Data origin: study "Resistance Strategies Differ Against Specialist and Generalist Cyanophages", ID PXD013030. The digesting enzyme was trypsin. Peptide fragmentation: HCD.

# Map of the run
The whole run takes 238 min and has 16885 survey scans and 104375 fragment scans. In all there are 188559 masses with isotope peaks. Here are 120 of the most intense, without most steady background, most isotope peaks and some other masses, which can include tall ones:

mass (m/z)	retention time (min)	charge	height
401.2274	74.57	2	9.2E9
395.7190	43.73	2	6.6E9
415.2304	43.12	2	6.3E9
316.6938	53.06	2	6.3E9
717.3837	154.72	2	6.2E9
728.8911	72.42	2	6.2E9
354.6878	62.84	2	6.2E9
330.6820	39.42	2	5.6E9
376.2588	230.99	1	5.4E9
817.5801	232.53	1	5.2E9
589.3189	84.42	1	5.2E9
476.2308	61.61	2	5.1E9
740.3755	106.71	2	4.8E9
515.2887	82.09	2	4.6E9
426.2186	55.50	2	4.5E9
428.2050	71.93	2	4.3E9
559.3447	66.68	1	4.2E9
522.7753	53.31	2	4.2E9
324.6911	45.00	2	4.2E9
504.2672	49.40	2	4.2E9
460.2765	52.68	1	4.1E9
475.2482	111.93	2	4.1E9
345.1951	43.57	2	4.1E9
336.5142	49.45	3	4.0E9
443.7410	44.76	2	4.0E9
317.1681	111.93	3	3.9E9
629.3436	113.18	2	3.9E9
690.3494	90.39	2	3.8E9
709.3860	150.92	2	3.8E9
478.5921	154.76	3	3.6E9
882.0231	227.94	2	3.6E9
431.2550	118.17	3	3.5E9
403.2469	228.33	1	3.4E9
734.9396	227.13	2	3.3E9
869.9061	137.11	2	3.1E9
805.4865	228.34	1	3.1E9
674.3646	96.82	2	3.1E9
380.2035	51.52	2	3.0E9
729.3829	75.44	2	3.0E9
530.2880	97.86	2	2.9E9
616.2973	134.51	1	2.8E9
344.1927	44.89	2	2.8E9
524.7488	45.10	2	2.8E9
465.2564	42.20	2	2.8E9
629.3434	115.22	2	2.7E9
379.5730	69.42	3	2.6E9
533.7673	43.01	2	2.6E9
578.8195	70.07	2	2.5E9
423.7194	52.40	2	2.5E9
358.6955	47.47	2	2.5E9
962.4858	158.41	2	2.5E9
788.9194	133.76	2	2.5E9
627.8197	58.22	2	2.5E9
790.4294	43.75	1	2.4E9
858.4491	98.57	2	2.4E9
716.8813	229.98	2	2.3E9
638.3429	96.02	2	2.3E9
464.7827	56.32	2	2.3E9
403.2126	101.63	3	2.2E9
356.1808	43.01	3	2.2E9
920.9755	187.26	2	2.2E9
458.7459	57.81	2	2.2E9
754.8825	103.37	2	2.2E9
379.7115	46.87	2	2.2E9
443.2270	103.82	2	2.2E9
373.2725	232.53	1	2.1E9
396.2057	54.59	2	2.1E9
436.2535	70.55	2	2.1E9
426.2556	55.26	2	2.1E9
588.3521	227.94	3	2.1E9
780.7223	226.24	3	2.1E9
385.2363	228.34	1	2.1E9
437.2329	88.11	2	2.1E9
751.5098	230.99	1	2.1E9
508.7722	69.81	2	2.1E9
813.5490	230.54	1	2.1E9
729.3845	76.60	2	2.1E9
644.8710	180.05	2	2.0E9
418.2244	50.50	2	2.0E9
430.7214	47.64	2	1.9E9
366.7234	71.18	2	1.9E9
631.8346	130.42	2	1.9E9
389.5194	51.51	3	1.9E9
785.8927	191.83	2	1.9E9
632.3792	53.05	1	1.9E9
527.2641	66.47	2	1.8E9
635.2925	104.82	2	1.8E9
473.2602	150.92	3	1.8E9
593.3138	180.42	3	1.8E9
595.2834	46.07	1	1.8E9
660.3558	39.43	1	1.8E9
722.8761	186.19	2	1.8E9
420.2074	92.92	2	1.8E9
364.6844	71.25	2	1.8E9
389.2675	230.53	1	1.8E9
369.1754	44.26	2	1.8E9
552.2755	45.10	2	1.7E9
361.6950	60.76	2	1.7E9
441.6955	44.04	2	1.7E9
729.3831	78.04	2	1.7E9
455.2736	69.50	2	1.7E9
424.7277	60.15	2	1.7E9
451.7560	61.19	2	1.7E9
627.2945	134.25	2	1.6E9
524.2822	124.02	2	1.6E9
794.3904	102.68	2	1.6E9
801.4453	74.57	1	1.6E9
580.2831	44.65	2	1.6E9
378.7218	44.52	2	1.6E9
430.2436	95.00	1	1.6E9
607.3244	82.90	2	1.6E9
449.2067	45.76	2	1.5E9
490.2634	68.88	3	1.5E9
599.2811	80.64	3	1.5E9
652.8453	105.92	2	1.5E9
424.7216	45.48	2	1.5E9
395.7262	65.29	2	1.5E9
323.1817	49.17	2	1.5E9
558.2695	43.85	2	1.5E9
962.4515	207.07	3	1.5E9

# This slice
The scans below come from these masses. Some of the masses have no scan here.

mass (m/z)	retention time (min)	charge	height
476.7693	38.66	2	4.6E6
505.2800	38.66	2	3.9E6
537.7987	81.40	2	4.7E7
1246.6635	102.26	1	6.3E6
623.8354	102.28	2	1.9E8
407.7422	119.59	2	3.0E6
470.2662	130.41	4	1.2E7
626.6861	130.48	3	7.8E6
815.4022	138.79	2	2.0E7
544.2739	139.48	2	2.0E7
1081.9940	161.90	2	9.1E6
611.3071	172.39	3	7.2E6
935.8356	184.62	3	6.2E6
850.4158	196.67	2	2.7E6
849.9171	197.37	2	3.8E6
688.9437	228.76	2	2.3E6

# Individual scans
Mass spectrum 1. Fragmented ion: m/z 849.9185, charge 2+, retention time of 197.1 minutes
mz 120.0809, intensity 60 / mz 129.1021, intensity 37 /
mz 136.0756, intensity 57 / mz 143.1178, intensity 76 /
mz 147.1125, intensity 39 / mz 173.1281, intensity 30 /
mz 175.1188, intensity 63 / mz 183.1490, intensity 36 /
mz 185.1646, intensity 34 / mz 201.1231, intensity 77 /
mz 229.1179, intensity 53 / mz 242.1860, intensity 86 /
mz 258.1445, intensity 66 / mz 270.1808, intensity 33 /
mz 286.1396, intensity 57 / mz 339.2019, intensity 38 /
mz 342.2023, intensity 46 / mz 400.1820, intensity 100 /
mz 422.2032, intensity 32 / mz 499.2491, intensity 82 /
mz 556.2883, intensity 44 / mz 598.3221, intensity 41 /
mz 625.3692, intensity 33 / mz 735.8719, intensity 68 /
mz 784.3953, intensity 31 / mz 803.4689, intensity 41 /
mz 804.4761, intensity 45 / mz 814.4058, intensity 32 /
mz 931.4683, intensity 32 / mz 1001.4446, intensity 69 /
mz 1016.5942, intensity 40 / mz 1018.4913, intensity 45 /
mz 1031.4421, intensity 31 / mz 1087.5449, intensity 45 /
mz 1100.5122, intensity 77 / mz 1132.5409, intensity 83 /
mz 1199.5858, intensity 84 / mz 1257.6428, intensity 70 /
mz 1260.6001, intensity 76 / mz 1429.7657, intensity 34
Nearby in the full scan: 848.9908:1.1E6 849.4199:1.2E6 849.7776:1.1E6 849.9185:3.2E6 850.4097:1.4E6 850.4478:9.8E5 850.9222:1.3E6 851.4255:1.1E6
Assignment: GGNPLQNSFEVFYAR
Estimated confidence: 0.99
Peak labels: 120.08 = F immonium | 136.08 = Y immonium | 175.12 = y1 | 339.20 = internal PLQ | 422.20 = b5-NH3 | 556.29 = y4 | 735.87 = y12 2+ | 784.40 = y6 | 931.47 = y7 | 1018.49 = y8 | 1132.54 = y9 | 1260.60 = y10

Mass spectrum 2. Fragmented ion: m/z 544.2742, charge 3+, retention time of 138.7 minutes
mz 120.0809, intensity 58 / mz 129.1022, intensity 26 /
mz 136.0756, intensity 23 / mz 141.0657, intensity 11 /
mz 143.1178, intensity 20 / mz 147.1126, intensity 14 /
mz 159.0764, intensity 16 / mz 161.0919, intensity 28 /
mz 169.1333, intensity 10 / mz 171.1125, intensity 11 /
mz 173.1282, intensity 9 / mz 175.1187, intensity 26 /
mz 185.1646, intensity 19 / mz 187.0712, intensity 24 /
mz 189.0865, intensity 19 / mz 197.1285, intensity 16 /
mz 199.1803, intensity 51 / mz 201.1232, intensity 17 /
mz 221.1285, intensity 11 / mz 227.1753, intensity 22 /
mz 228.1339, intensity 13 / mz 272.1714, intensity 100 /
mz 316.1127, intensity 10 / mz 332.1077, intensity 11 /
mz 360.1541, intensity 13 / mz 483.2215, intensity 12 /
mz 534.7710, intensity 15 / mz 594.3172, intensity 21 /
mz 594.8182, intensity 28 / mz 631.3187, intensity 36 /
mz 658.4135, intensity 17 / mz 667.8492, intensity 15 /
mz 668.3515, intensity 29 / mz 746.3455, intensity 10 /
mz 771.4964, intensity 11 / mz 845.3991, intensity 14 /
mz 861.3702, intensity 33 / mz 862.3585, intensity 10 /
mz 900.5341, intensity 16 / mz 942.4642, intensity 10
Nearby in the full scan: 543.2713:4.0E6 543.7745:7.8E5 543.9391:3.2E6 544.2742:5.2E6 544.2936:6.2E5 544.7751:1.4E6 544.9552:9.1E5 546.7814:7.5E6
Assignment: GQGLFGQPDGDVNLGR at M+1
Estimated confidence: 0.50
Peak labels: 120.08 = F immonium | 175.12 = y1 | 845.40 = y8 | 942.46 = y9

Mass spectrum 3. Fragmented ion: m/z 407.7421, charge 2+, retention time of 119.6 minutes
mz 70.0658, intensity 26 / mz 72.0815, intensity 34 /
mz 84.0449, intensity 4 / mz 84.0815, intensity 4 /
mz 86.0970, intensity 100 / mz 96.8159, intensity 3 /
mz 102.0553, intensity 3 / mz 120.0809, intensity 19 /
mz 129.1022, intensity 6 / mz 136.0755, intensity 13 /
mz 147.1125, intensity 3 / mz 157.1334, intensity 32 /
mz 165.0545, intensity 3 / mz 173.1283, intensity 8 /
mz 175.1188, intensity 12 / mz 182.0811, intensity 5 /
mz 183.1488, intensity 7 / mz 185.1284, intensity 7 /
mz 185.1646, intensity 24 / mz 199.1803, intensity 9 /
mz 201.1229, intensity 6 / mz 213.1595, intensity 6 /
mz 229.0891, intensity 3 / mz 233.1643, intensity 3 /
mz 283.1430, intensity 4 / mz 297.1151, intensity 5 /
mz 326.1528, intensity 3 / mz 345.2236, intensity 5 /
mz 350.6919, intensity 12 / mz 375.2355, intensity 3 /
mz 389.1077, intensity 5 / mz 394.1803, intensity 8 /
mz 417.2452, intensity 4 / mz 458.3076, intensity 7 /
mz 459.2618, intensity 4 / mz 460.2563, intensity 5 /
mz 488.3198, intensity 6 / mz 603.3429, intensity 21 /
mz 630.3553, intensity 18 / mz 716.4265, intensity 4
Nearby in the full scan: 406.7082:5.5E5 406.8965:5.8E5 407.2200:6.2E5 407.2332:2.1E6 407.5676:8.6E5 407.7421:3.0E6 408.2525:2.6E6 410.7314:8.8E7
Assignment: LAGDLGLR
Estimated confidence: 0.98
Peak labels: 86.10 = L/I immonium | 157.13 = a2 | 175.12 = y1 | 185.13 = b2 | 345.22 = y3 | 458.31 = y4 | 630.36 = y6
Further peaks fit a co-eluting peptide: VLDLLSR [z=2] - 213.16 = b2 | 375.24 = y3 | 488.32 = y4 | 603.34 = y5 | 716.43 = y6

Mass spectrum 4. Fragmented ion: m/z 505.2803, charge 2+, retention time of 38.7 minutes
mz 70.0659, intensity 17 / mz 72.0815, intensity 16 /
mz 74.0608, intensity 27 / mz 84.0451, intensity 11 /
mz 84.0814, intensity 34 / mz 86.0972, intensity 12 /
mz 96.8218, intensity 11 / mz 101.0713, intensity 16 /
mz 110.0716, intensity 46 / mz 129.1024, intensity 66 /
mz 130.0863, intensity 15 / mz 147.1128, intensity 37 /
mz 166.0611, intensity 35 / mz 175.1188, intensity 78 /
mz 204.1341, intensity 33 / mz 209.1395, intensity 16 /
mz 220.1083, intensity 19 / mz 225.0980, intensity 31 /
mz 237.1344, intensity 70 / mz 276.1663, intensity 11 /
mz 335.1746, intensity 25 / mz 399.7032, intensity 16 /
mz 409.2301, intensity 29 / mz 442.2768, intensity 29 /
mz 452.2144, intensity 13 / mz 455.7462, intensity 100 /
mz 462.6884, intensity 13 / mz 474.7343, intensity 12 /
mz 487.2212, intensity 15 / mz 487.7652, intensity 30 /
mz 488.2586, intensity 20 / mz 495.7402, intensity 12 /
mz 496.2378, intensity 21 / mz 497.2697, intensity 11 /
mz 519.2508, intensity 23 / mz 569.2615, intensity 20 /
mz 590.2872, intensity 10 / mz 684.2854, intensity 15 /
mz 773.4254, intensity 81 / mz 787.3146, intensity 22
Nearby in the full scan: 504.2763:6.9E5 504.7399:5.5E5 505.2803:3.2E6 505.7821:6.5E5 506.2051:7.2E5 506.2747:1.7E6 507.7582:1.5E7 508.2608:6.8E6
Assignment: VHGQIK[Carbamidomethyl]DR
Estimated confidence: 0.25
Close rivals: VHGQIKD[Carbamidomethyl]R (0.10)
Positional isomers that this scan does not fully resolve.
Peak labels for the leading candidate: 72.08 = V immonium | 84.05 = Q-NH3 immonium | 86.10 = L/I immonium | 101.07 = Q immonium | 110.07 = H immonium | 175.12 = y1 | 209.14 = a2 | 237.13 = b2 | 455.75 = y7 2+ | 773.43 = y6

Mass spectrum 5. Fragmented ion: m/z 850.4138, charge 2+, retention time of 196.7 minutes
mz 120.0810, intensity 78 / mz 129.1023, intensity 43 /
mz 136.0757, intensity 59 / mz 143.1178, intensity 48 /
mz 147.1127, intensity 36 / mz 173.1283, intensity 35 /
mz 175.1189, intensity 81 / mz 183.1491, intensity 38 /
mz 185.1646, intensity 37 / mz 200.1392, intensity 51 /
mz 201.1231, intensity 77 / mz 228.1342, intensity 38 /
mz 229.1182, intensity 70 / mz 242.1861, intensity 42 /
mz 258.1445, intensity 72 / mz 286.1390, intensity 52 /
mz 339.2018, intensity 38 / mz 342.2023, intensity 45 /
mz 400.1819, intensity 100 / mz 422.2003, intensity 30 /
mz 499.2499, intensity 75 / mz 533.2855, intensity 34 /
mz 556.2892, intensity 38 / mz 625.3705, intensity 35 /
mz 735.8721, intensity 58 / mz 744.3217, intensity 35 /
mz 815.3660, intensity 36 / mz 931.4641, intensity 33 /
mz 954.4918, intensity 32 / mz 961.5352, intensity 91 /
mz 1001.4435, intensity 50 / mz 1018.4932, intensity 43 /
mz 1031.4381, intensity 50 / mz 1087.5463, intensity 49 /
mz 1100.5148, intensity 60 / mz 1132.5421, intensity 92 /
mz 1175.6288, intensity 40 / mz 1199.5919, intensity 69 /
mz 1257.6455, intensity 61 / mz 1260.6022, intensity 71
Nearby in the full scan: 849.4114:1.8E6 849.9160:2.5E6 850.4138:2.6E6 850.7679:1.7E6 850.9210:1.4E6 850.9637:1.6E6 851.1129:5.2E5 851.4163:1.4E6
Assignment: GGNPLQNSFEVFYAR at M+1
Estimated confidence: 0.90
Close rivals: GGN[Deamidated]PLQNSFEVFYAR (0.10)
The extra dalton could be deamidation or an isotope peak.
Peak labels for the leading candidate: 120.08 = F immonium | 136.08 = Y immonium | 175.12 = y1 | 339.20 = internal PLQ | 422.20 = b5-NH3 | 556.29 = y4 | 735.87 = y12 2+ | 931.46 = y7 | 1018.49 = y8 | 1132.54 = y9 | 1260.60 = y10

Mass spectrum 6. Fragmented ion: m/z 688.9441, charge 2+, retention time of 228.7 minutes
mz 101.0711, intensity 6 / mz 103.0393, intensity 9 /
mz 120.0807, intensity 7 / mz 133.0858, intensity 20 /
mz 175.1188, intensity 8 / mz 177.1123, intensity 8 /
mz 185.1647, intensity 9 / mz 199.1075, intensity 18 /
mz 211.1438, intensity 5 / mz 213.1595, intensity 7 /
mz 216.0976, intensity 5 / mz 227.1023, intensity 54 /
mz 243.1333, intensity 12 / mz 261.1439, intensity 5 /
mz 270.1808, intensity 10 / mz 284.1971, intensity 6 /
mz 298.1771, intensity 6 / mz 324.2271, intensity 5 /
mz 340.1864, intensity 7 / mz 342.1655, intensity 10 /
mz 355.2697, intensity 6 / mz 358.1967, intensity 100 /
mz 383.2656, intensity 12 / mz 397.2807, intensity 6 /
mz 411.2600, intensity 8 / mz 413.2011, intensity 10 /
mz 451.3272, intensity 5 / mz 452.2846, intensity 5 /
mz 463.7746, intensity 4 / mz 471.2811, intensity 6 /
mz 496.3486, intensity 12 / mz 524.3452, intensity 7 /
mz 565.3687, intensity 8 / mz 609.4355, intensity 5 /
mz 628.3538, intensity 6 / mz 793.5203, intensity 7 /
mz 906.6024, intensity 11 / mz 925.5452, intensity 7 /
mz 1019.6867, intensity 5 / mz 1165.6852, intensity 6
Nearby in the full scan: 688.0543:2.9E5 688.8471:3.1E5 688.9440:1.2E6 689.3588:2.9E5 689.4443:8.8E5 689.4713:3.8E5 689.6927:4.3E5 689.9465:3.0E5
Assignment: IVGLLLSPLLPEL
Estimated confidence: 0.99
Peak labels: 185.16 = a2 | 199.11 = internal PE-CO | 211.14 = internal PL | 213.16 = b2 | 227.10 = internal PE | 243.13 = y2-H2O | 261.14 = y2 | 270.18 = b3 | 284.20 = internal GLL | 298.18 = internal LSP | 324.23 = internal PLL | 340.19 = y3-H2O | 355.27 = a4 | 358.20 = y3 | 383.27 = b4 | 397.28 = internal GLLL | 411.26 = internal LLSP | 471.28 = y4 | 496.35 = b5 | 609.44 = b6 | 793.52 = b8 | 906.60 = b9 | 1019.69 = b10

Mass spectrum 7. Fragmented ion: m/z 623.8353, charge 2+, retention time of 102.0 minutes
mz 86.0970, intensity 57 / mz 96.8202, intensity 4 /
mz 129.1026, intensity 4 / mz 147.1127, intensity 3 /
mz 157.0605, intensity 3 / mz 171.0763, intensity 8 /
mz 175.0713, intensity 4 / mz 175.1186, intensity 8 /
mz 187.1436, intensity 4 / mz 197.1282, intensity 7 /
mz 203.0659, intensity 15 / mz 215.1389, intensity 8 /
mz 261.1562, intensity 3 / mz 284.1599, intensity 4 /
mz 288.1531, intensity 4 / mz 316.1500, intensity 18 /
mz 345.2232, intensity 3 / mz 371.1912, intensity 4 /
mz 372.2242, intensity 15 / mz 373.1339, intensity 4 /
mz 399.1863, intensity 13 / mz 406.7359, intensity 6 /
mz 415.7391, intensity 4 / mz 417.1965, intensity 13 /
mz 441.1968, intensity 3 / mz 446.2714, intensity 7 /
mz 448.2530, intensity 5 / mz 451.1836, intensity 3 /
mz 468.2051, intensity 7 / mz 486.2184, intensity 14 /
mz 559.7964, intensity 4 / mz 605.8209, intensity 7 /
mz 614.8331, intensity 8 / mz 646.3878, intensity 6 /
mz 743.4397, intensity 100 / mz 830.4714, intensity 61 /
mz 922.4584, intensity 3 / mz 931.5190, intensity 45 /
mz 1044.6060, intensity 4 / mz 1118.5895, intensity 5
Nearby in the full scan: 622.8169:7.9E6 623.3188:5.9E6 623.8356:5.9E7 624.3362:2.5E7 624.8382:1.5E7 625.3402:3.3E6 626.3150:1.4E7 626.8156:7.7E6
Assignment: SDLTSPSITAVR
Estimated confidence: 0.99
Peak labels: 86.10 = L/I immonium | 175.07 = a2 | 175.12 = y1 | 187.14 = internal LT-CO | 197.13 = internal LT-H2O | 203.07 = b2 | 215.14 = internal LT | 288.15 = a3 | 316.15 = b3 | 345.22 = y3 | 372.22 = y7 2+ | 399.19 = b4-H2O | 406.74 = y8-H2O 2+ | 415.74 = y8 2+ | 417.20 = b4 | 446.27 = y4 | 486.22 = b5-H2O | 614.83 = prec-H2O 2+ | 646.39 = y6 | 743.44 = y7 | 830.47 = y8 | 931.52 = y9 | 1044.61 = y10

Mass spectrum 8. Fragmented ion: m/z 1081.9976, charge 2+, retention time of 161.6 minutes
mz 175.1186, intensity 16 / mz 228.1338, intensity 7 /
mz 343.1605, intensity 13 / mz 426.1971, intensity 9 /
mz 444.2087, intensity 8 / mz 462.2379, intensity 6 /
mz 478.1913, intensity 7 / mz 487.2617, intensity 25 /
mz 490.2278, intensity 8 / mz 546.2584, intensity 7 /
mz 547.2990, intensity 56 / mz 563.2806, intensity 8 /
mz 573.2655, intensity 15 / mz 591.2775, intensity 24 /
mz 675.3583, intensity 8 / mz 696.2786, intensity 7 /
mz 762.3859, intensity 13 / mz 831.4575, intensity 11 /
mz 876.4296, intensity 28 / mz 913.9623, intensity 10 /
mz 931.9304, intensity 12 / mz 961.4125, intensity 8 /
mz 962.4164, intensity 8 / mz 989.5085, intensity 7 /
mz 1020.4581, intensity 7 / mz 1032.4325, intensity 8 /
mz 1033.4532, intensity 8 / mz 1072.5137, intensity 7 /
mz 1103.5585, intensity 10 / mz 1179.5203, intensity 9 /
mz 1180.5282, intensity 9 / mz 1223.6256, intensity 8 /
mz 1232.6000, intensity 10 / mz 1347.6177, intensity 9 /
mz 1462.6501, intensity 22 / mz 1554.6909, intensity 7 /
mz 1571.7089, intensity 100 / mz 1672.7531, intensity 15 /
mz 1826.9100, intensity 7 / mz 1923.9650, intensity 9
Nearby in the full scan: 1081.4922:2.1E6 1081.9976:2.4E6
Assignment: ADLPDGATQ[Deamidated]LFAGC[Carbamidomethyl]AADPQSR at M+1
Estimated confidence: 0.70
Close rivals: ADLPDGATQLFAGC[Carbamidomethyl]AADPQSR at M+2 (0.10)
The extra dalton could be deamidation or an isotope peak.
Peak labels for the leading candidate: 175.12 = y1 | 487.26 = y4 | 961.41 = y9 | 962.42 = y9 iso1 | 1179.52 = y11 | 1180.53 = y11 iso1

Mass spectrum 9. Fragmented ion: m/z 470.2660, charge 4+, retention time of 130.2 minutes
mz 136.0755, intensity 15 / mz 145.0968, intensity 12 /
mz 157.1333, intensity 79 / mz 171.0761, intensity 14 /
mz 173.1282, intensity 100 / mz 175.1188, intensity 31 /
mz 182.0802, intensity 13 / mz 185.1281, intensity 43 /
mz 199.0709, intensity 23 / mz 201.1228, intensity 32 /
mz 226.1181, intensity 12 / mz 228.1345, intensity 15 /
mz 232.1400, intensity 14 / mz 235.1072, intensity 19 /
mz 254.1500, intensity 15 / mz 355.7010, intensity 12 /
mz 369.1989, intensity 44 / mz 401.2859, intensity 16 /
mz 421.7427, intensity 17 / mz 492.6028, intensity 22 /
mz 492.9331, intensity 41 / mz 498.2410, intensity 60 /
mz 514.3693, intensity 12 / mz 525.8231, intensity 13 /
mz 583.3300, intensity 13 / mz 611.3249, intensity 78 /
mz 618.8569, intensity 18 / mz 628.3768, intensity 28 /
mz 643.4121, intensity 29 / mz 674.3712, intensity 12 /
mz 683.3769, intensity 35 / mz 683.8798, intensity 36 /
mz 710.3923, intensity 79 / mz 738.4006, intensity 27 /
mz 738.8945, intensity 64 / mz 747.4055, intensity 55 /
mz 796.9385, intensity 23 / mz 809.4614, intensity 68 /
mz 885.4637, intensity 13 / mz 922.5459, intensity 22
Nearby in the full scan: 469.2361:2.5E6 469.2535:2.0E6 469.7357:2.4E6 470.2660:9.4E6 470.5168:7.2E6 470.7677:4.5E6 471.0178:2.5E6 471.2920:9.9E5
Assignment: LATVQEADKIVVLEHGR
Estimated confidence: 0.99
Peak labels: 157.13 = a2 | 173.13 = internal TV-CO | 175.12 = y1 | 185.13 = b2 | 201.12 = internal TV | 228.13 = internal VQ | 232.14 = y2 | 355.70 = y6 2+ | 369.20 = y3 | 498.24 = y4 | 525.82 = y9 2+ | 611.32 = y5 | 618.86 = y11 2+ | 674.37 = y12-H2O 2+ | 683.38 = y12 2+ | 683.88 = y12 2+ iso1 | 710.39 = y6 | 738.40 = y13-H2O 2+ | 738.89 = y13-NH3 2+ | 747.41 = y13 2+ | 796.94 = y14 2+ | 809.46 = y7 | 922.55 = y8

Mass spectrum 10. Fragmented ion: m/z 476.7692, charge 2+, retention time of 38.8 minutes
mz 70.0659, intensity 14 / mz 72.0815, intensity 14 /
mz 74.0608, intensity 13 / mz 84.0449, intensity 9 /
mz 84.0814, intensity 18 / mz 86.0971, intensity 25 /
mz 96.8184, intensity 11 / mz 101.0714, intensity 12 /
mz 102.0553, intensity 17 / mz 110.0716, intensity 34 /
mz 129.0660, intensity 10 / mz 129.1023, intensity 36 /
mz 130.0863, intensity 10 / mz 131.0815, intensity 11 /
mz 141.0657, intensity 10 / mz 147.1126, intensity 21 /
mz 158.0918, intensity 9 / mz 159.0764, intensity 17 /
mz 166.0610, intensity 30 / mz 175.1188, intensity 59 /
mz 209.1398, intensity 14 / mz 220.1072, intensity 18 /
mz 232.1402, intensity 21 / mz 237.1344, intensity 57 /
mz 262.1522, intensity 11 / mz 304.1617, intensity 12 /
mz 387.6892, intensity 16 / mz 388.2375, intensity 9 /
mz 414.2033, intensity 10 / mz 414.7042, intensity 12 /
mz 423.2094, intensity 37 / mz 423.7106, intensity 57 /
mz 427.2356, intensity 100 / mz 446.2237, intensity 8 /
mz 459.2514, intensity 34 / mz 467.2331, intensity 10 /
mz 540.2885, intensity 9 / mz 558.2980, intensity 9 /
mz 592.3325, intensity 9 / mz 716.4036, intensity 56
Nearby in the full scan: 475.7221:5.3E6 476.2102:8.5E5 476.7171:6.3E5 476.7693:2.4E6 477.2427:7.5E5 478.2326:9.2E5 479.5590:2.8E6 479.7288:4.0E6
Assignment: VHGQIKDR
Estimated confidence: 0.90
Peak labels: 72.08 = V immonium | 84.04 = Q-NH3 immonium | 84.08 = K-NH3 immonium | 86.10 = L/I immonium | 101.07 = Q immonium | 110.07 = H immonium | 158.09 = y1-NH3 | 175.12 = y1 | 209.14 = a2 | 237.13 = b2 | 427.24 = y7 2+ | 716.40 = y6

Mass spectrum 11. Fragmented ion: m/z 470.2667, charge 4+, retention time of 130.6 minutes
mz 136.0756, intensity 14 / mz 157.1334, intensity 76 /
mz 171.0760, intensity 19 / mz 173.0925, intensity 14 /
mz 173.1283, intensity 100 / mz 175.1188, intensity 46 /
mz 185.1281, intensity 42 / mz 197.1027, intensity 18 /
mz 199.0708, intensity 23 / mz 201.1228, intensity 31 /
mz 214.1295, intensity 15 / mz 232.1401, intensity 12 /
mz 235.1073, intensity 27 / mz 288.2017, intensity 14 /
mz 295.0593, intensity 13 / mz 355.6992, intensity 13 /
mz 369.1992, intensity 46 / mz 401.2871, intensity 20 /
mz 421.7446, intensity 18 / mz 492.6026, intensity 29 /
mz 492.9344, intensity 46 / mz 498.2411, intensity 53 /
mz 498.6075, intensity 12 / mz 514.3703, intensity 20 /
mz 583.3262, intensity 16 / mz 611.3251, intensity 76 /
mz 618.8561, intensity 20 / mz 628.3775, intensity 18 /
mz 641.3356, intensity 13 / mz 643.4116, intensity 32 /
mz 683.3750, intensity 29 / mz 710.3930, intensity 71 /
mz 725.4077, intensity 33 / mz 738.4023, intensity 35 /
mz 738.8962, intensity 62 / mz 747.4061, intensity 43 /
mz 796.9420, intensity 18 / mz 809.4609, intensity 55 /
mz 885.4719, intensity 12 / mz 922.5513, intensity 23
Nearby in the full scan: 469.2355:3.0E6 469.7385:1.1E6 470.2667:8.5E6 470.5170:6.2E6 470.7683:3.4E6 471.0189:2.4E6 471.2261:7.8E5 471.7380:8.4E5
Same precursor as scan 9 and at about the same time. Recurring here: scan 9's y6, y6 2+, y7, y8, y11 2+, y12 2+, y13 2+ and y14 2+.
Assignment: LATVQEADKIVVLEHGR
Estimated confidence: 0.99
Peak labels: 157.13 = a2 | 173.09 = internal AT | 173.13 = internal TV-CO | 175.12 = y1 | 185.13 = b2 | 201.12 = internal TV | 214.13 = y2-H2O | 232.14 = y2 | 355.70 = y6 2+ | 369.20 = y3 | 498.24 = y4 | 498.61 = y13 3+ | 611.33 = y5 | 618.86 = y11 2+ | 683.38 = y12 2+ | 710.39 = y6 | 738.40 = y13-H2O 2+ | 738.90 = y13-NH3 2+ | 747.41 = y13 2+ | 796.94 = y14 2+ | 809.46 = y7 | 922.55 = y8

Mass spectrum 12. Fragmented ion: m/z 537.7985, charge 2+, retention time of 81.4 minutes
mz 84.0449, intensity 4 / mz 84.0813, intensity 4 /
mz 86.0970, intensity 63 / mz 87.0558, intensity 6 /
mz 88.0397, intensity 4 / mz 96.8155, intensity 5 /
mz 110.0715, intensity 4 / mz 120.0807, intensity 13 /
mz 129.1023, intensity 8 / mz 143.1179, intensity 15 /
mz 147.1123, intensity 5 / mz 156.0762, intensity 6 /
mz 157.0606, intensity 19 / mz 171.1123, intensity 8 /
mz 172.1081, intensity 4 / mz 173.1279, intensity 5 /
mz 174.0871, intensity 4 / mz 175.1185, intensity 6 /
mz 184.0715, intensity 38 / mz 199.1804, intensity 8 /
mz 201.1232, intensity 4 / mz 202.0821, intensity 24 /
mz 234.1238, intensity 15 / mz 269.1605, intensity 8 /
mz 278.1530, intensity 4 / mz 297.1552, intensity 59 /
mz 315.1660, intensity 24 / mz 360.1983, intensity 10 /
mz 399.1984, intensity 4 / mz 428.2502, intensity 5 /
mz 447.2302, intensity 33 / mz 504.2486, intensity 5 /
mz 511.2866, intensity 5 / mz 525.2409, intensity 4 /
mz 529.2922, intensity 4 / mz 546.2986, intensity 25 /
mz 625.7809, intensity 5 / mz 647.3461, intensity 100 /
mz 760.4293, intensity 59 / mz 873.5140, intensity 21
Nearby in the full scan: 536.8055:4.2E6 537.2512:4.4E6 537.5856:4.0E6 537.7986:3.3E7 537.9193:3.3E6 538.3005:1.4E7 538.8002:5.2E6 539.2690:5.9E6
Assignment: [Carbamidomethyl]-GSLITVSGGAR
Estimated confidence: 0.70
Peak labels: 86.10 = L/I immonium | 87.06 = a1 | 173.13 = internal SL-CO | 174.09 = a2 | 175.12 = y1 | 184.07 = b2-H2O | 201.12 = internal SL | 202.08 = b2 | 297.16 = b3-H2O | 315.17 = b3 | 360.20 = y4 | 428.25 = b4 | 447.23 = y5 | 511.29 = b5-H2O | 529.29 = b5 | 546.30 = y6 | 647.35 = y7 | 760.43 = y8 | 873.51 = y9

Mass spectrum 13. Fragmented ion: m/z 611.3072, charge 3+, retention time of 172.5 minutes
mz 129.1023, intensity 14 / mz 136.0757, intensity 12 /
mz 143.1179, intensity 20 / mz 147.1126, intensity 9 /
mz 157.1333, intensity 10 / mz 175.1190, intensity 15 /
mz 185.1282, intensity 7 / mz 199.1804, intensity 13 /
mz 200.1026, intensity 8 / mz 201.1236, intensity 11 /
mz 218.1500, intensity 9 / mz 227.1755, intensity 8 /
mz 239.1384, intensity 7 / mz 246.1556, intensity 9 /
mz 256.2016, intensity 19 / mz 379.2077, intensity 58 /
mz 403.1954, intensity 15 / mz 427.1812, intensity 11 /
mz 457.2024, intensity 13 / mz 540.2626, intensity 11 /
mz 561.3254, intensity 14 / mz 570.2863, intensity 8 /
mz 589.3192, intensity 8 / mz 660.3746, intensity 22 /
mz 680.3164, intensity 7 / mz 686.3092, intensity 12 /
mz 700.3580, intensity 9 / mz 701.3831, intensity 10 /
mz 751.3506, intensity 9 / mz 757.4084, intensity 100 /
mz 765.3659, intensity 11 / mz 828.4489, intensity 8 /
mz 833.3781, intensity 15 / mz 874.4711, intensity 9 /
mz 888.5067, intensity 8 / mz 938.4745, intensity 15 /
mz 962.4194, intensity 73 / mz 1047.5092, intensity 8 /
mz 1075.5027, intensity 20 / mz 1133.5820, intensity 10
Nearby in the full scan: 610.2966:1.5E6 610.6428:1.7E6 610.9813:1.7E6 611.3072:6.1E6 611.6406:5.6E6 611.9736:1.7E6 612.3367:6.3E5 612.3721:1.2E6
Assignment: GEDRDLFELPAEELAK
Estimated confidence: 0.99
Peak labels: 129.10 = y1-H2O | 147.11 = y1 | 157.13 = internal LA-CO | 185.13 = internal LA | 201.12 = y2-NH3 | 218.15 = y2 | 379.21 = y7 2+ | 427.18 = internal PAEE | 540.26 = internal PAEEL | 589.32 = y5 | 686.31 = b6 | 751.35 = b13 2+ | 757.41 = y7 | 833.38 = b7 | 962.42 = b8 | 1047.51 = a9 | 1075.50 = b9

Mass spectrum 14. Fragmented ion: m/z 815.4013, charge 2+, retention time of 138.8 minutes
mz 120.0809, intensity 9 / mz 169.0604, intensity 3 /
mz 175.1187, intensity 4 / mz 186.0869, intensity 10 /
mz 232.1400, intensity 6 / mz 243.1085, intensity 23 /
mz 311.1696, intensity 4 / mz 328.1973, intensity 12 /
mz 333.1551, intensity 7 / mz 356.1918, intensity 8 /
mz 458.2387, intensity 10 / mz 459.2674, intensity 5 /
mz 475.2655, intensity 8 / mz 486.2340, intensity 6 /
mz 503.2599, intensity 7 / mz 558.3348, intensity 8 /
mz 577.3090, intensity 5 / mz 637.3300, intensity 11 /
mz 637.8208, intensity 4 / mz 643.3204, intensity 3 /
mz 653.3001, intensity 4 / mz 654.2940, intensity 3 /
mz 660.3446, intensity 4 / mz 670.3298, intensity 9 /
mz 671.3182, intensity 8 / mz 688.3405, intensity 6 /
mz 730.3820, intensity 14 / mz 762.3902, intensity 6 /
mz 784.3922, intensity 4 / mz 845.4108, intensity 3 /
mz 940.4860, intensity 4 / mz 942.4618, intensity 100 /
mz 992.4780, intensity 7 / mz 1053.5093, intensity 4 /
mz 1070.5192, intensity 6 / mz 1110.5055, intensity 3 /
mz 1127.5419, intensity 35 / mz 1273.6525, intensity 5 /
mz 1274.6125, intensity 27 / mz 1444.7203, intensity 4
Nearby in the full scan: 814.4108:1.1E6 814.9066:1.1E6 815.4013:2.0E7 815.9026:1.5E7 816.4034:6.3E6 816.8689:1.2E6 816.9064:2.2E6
Assignment: GQGLFGQPDGDVNLGR
Estimated confidence: 0.99
Peak labels: 120.08 = F immonium | 169.06 = b2-NH3 | 175.12 = y1 | 186.09 = b2 | 232.14 = y2 | 243.11 = b3 | 328.20 = y3-NH3 | 333.16 = internal FGQ | 356.19 = b4 | 459.27 = y4 | 475.27 = a5 | 486.23 = b5-NH3 | 503.26 = b5 | 558.33 = y5 | 660.34 = a7 | 670.33 = b7-H2O | 671.32 = b7-NH3 | 688.34 = b7 | 730.38 = y7 | 845.41 = y8 | 942.46 = y9 | 1070.52 = y10 | 1110.51 = y11-NH3 | 1127.54 = y11 | 1274.61 = y12 | 1444.72 = y14

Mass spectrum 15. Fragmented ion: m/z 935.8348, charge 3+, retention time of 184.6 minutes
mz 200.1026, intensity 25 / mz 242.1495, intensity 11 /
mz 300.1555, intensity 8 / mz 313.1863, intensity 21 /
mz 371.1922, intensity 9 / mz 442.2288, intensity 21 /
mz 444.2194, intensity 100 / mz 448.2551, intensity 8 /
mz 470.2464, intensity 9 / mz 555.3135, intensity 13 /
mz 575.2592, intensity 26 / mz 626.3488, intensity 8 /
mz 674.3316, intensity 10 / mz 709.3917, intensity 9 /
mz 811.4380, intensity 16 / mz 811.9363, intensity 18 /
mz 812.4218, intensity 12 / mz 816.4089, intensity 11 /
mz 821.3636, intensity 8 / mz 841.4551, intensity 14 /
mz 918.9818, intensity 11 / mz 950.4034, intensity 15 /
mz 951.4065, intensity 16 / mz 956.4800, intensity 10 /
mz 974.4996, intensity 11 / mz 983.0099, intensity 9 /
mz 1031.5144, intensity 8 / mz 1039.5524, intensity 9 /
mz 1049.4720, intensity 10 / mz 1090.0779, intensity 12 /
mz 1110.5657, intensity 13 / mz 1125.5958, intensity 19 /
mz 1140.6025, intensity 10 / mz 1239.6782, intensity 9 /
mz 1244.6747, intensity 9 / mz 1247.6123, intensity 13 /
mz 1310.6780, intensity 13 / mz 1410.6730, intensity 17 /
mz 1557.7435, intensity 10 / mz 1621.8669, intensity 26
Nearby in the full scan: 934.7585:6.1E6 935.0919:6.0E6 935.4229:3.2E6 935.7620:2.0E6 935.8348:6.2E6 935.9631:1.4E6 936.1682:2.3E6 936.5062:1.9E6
Assignment: AAVEAIATLQSQPTLSINALQDVHGTR at M+1
Estimated confidence: 0.90
Peak labels: 242.15 = b3 | 300.16 = internal AVE | 313.19 = internal ALQ | 371.19 = b4 | 442.23 = b5 | 470.25 = y4 | 555.31 = b6 | 626.35 = b7 | 709.39 = b8-H2O | 811.44 = y15 2+ | 811.94 = y15 2+ iso1 | 918.98 = y17 2+ | 974.50 = y18-NH3 2+ | 983.01 = y18 2+ | 1039.55 = y19 2+ | 1090.08 = y20 2+ | 1110.57 = y10 | 1125.60 = y21 2+ | 1310.68 = y12 | 1621.87 = y15

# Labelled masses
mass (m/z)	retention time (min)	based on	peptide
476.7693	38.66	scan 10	VHGQIKDR
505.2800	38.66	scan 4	VHGQIK[Carbamidomethyl]DR (only a guess)
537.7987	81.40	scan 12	[Carbamidomethyl]-GSLITVSGGAR (uncertain)
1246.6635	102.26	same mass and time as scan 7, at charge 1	SDLTSPSITAVR
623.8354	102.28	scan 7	SDLTSPSITAVR
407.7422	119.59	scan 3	LAGDLGLR
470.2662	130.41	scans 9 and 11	LATVQEADKIVVLEHGR
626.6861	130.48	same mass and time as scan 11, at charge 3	LATVQEADKIVVLEHGR
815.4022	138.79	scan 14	GQGLFGQPDGDVNLGR
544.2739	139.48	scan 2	GQGLFGQPDGDVNLGR at M+1 (uncertain)
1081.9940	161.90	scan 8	ADLPDGATQ[Deamidated]LFAGC[Carbamidomethyl]AADPQSR at M+1 (uncertain)
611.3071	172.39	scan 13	GEDRDLFELPAEELAK
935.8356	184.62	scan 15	AAVEAIATLQSQPTLSINALQDVHGTR at M+1
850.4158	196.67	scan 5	GGNPLQNSFEVFYAR at M+1
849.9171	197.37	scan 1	GGNPLQNSFEVFYAR
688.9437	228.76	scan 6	IVGLLLSPLLPEL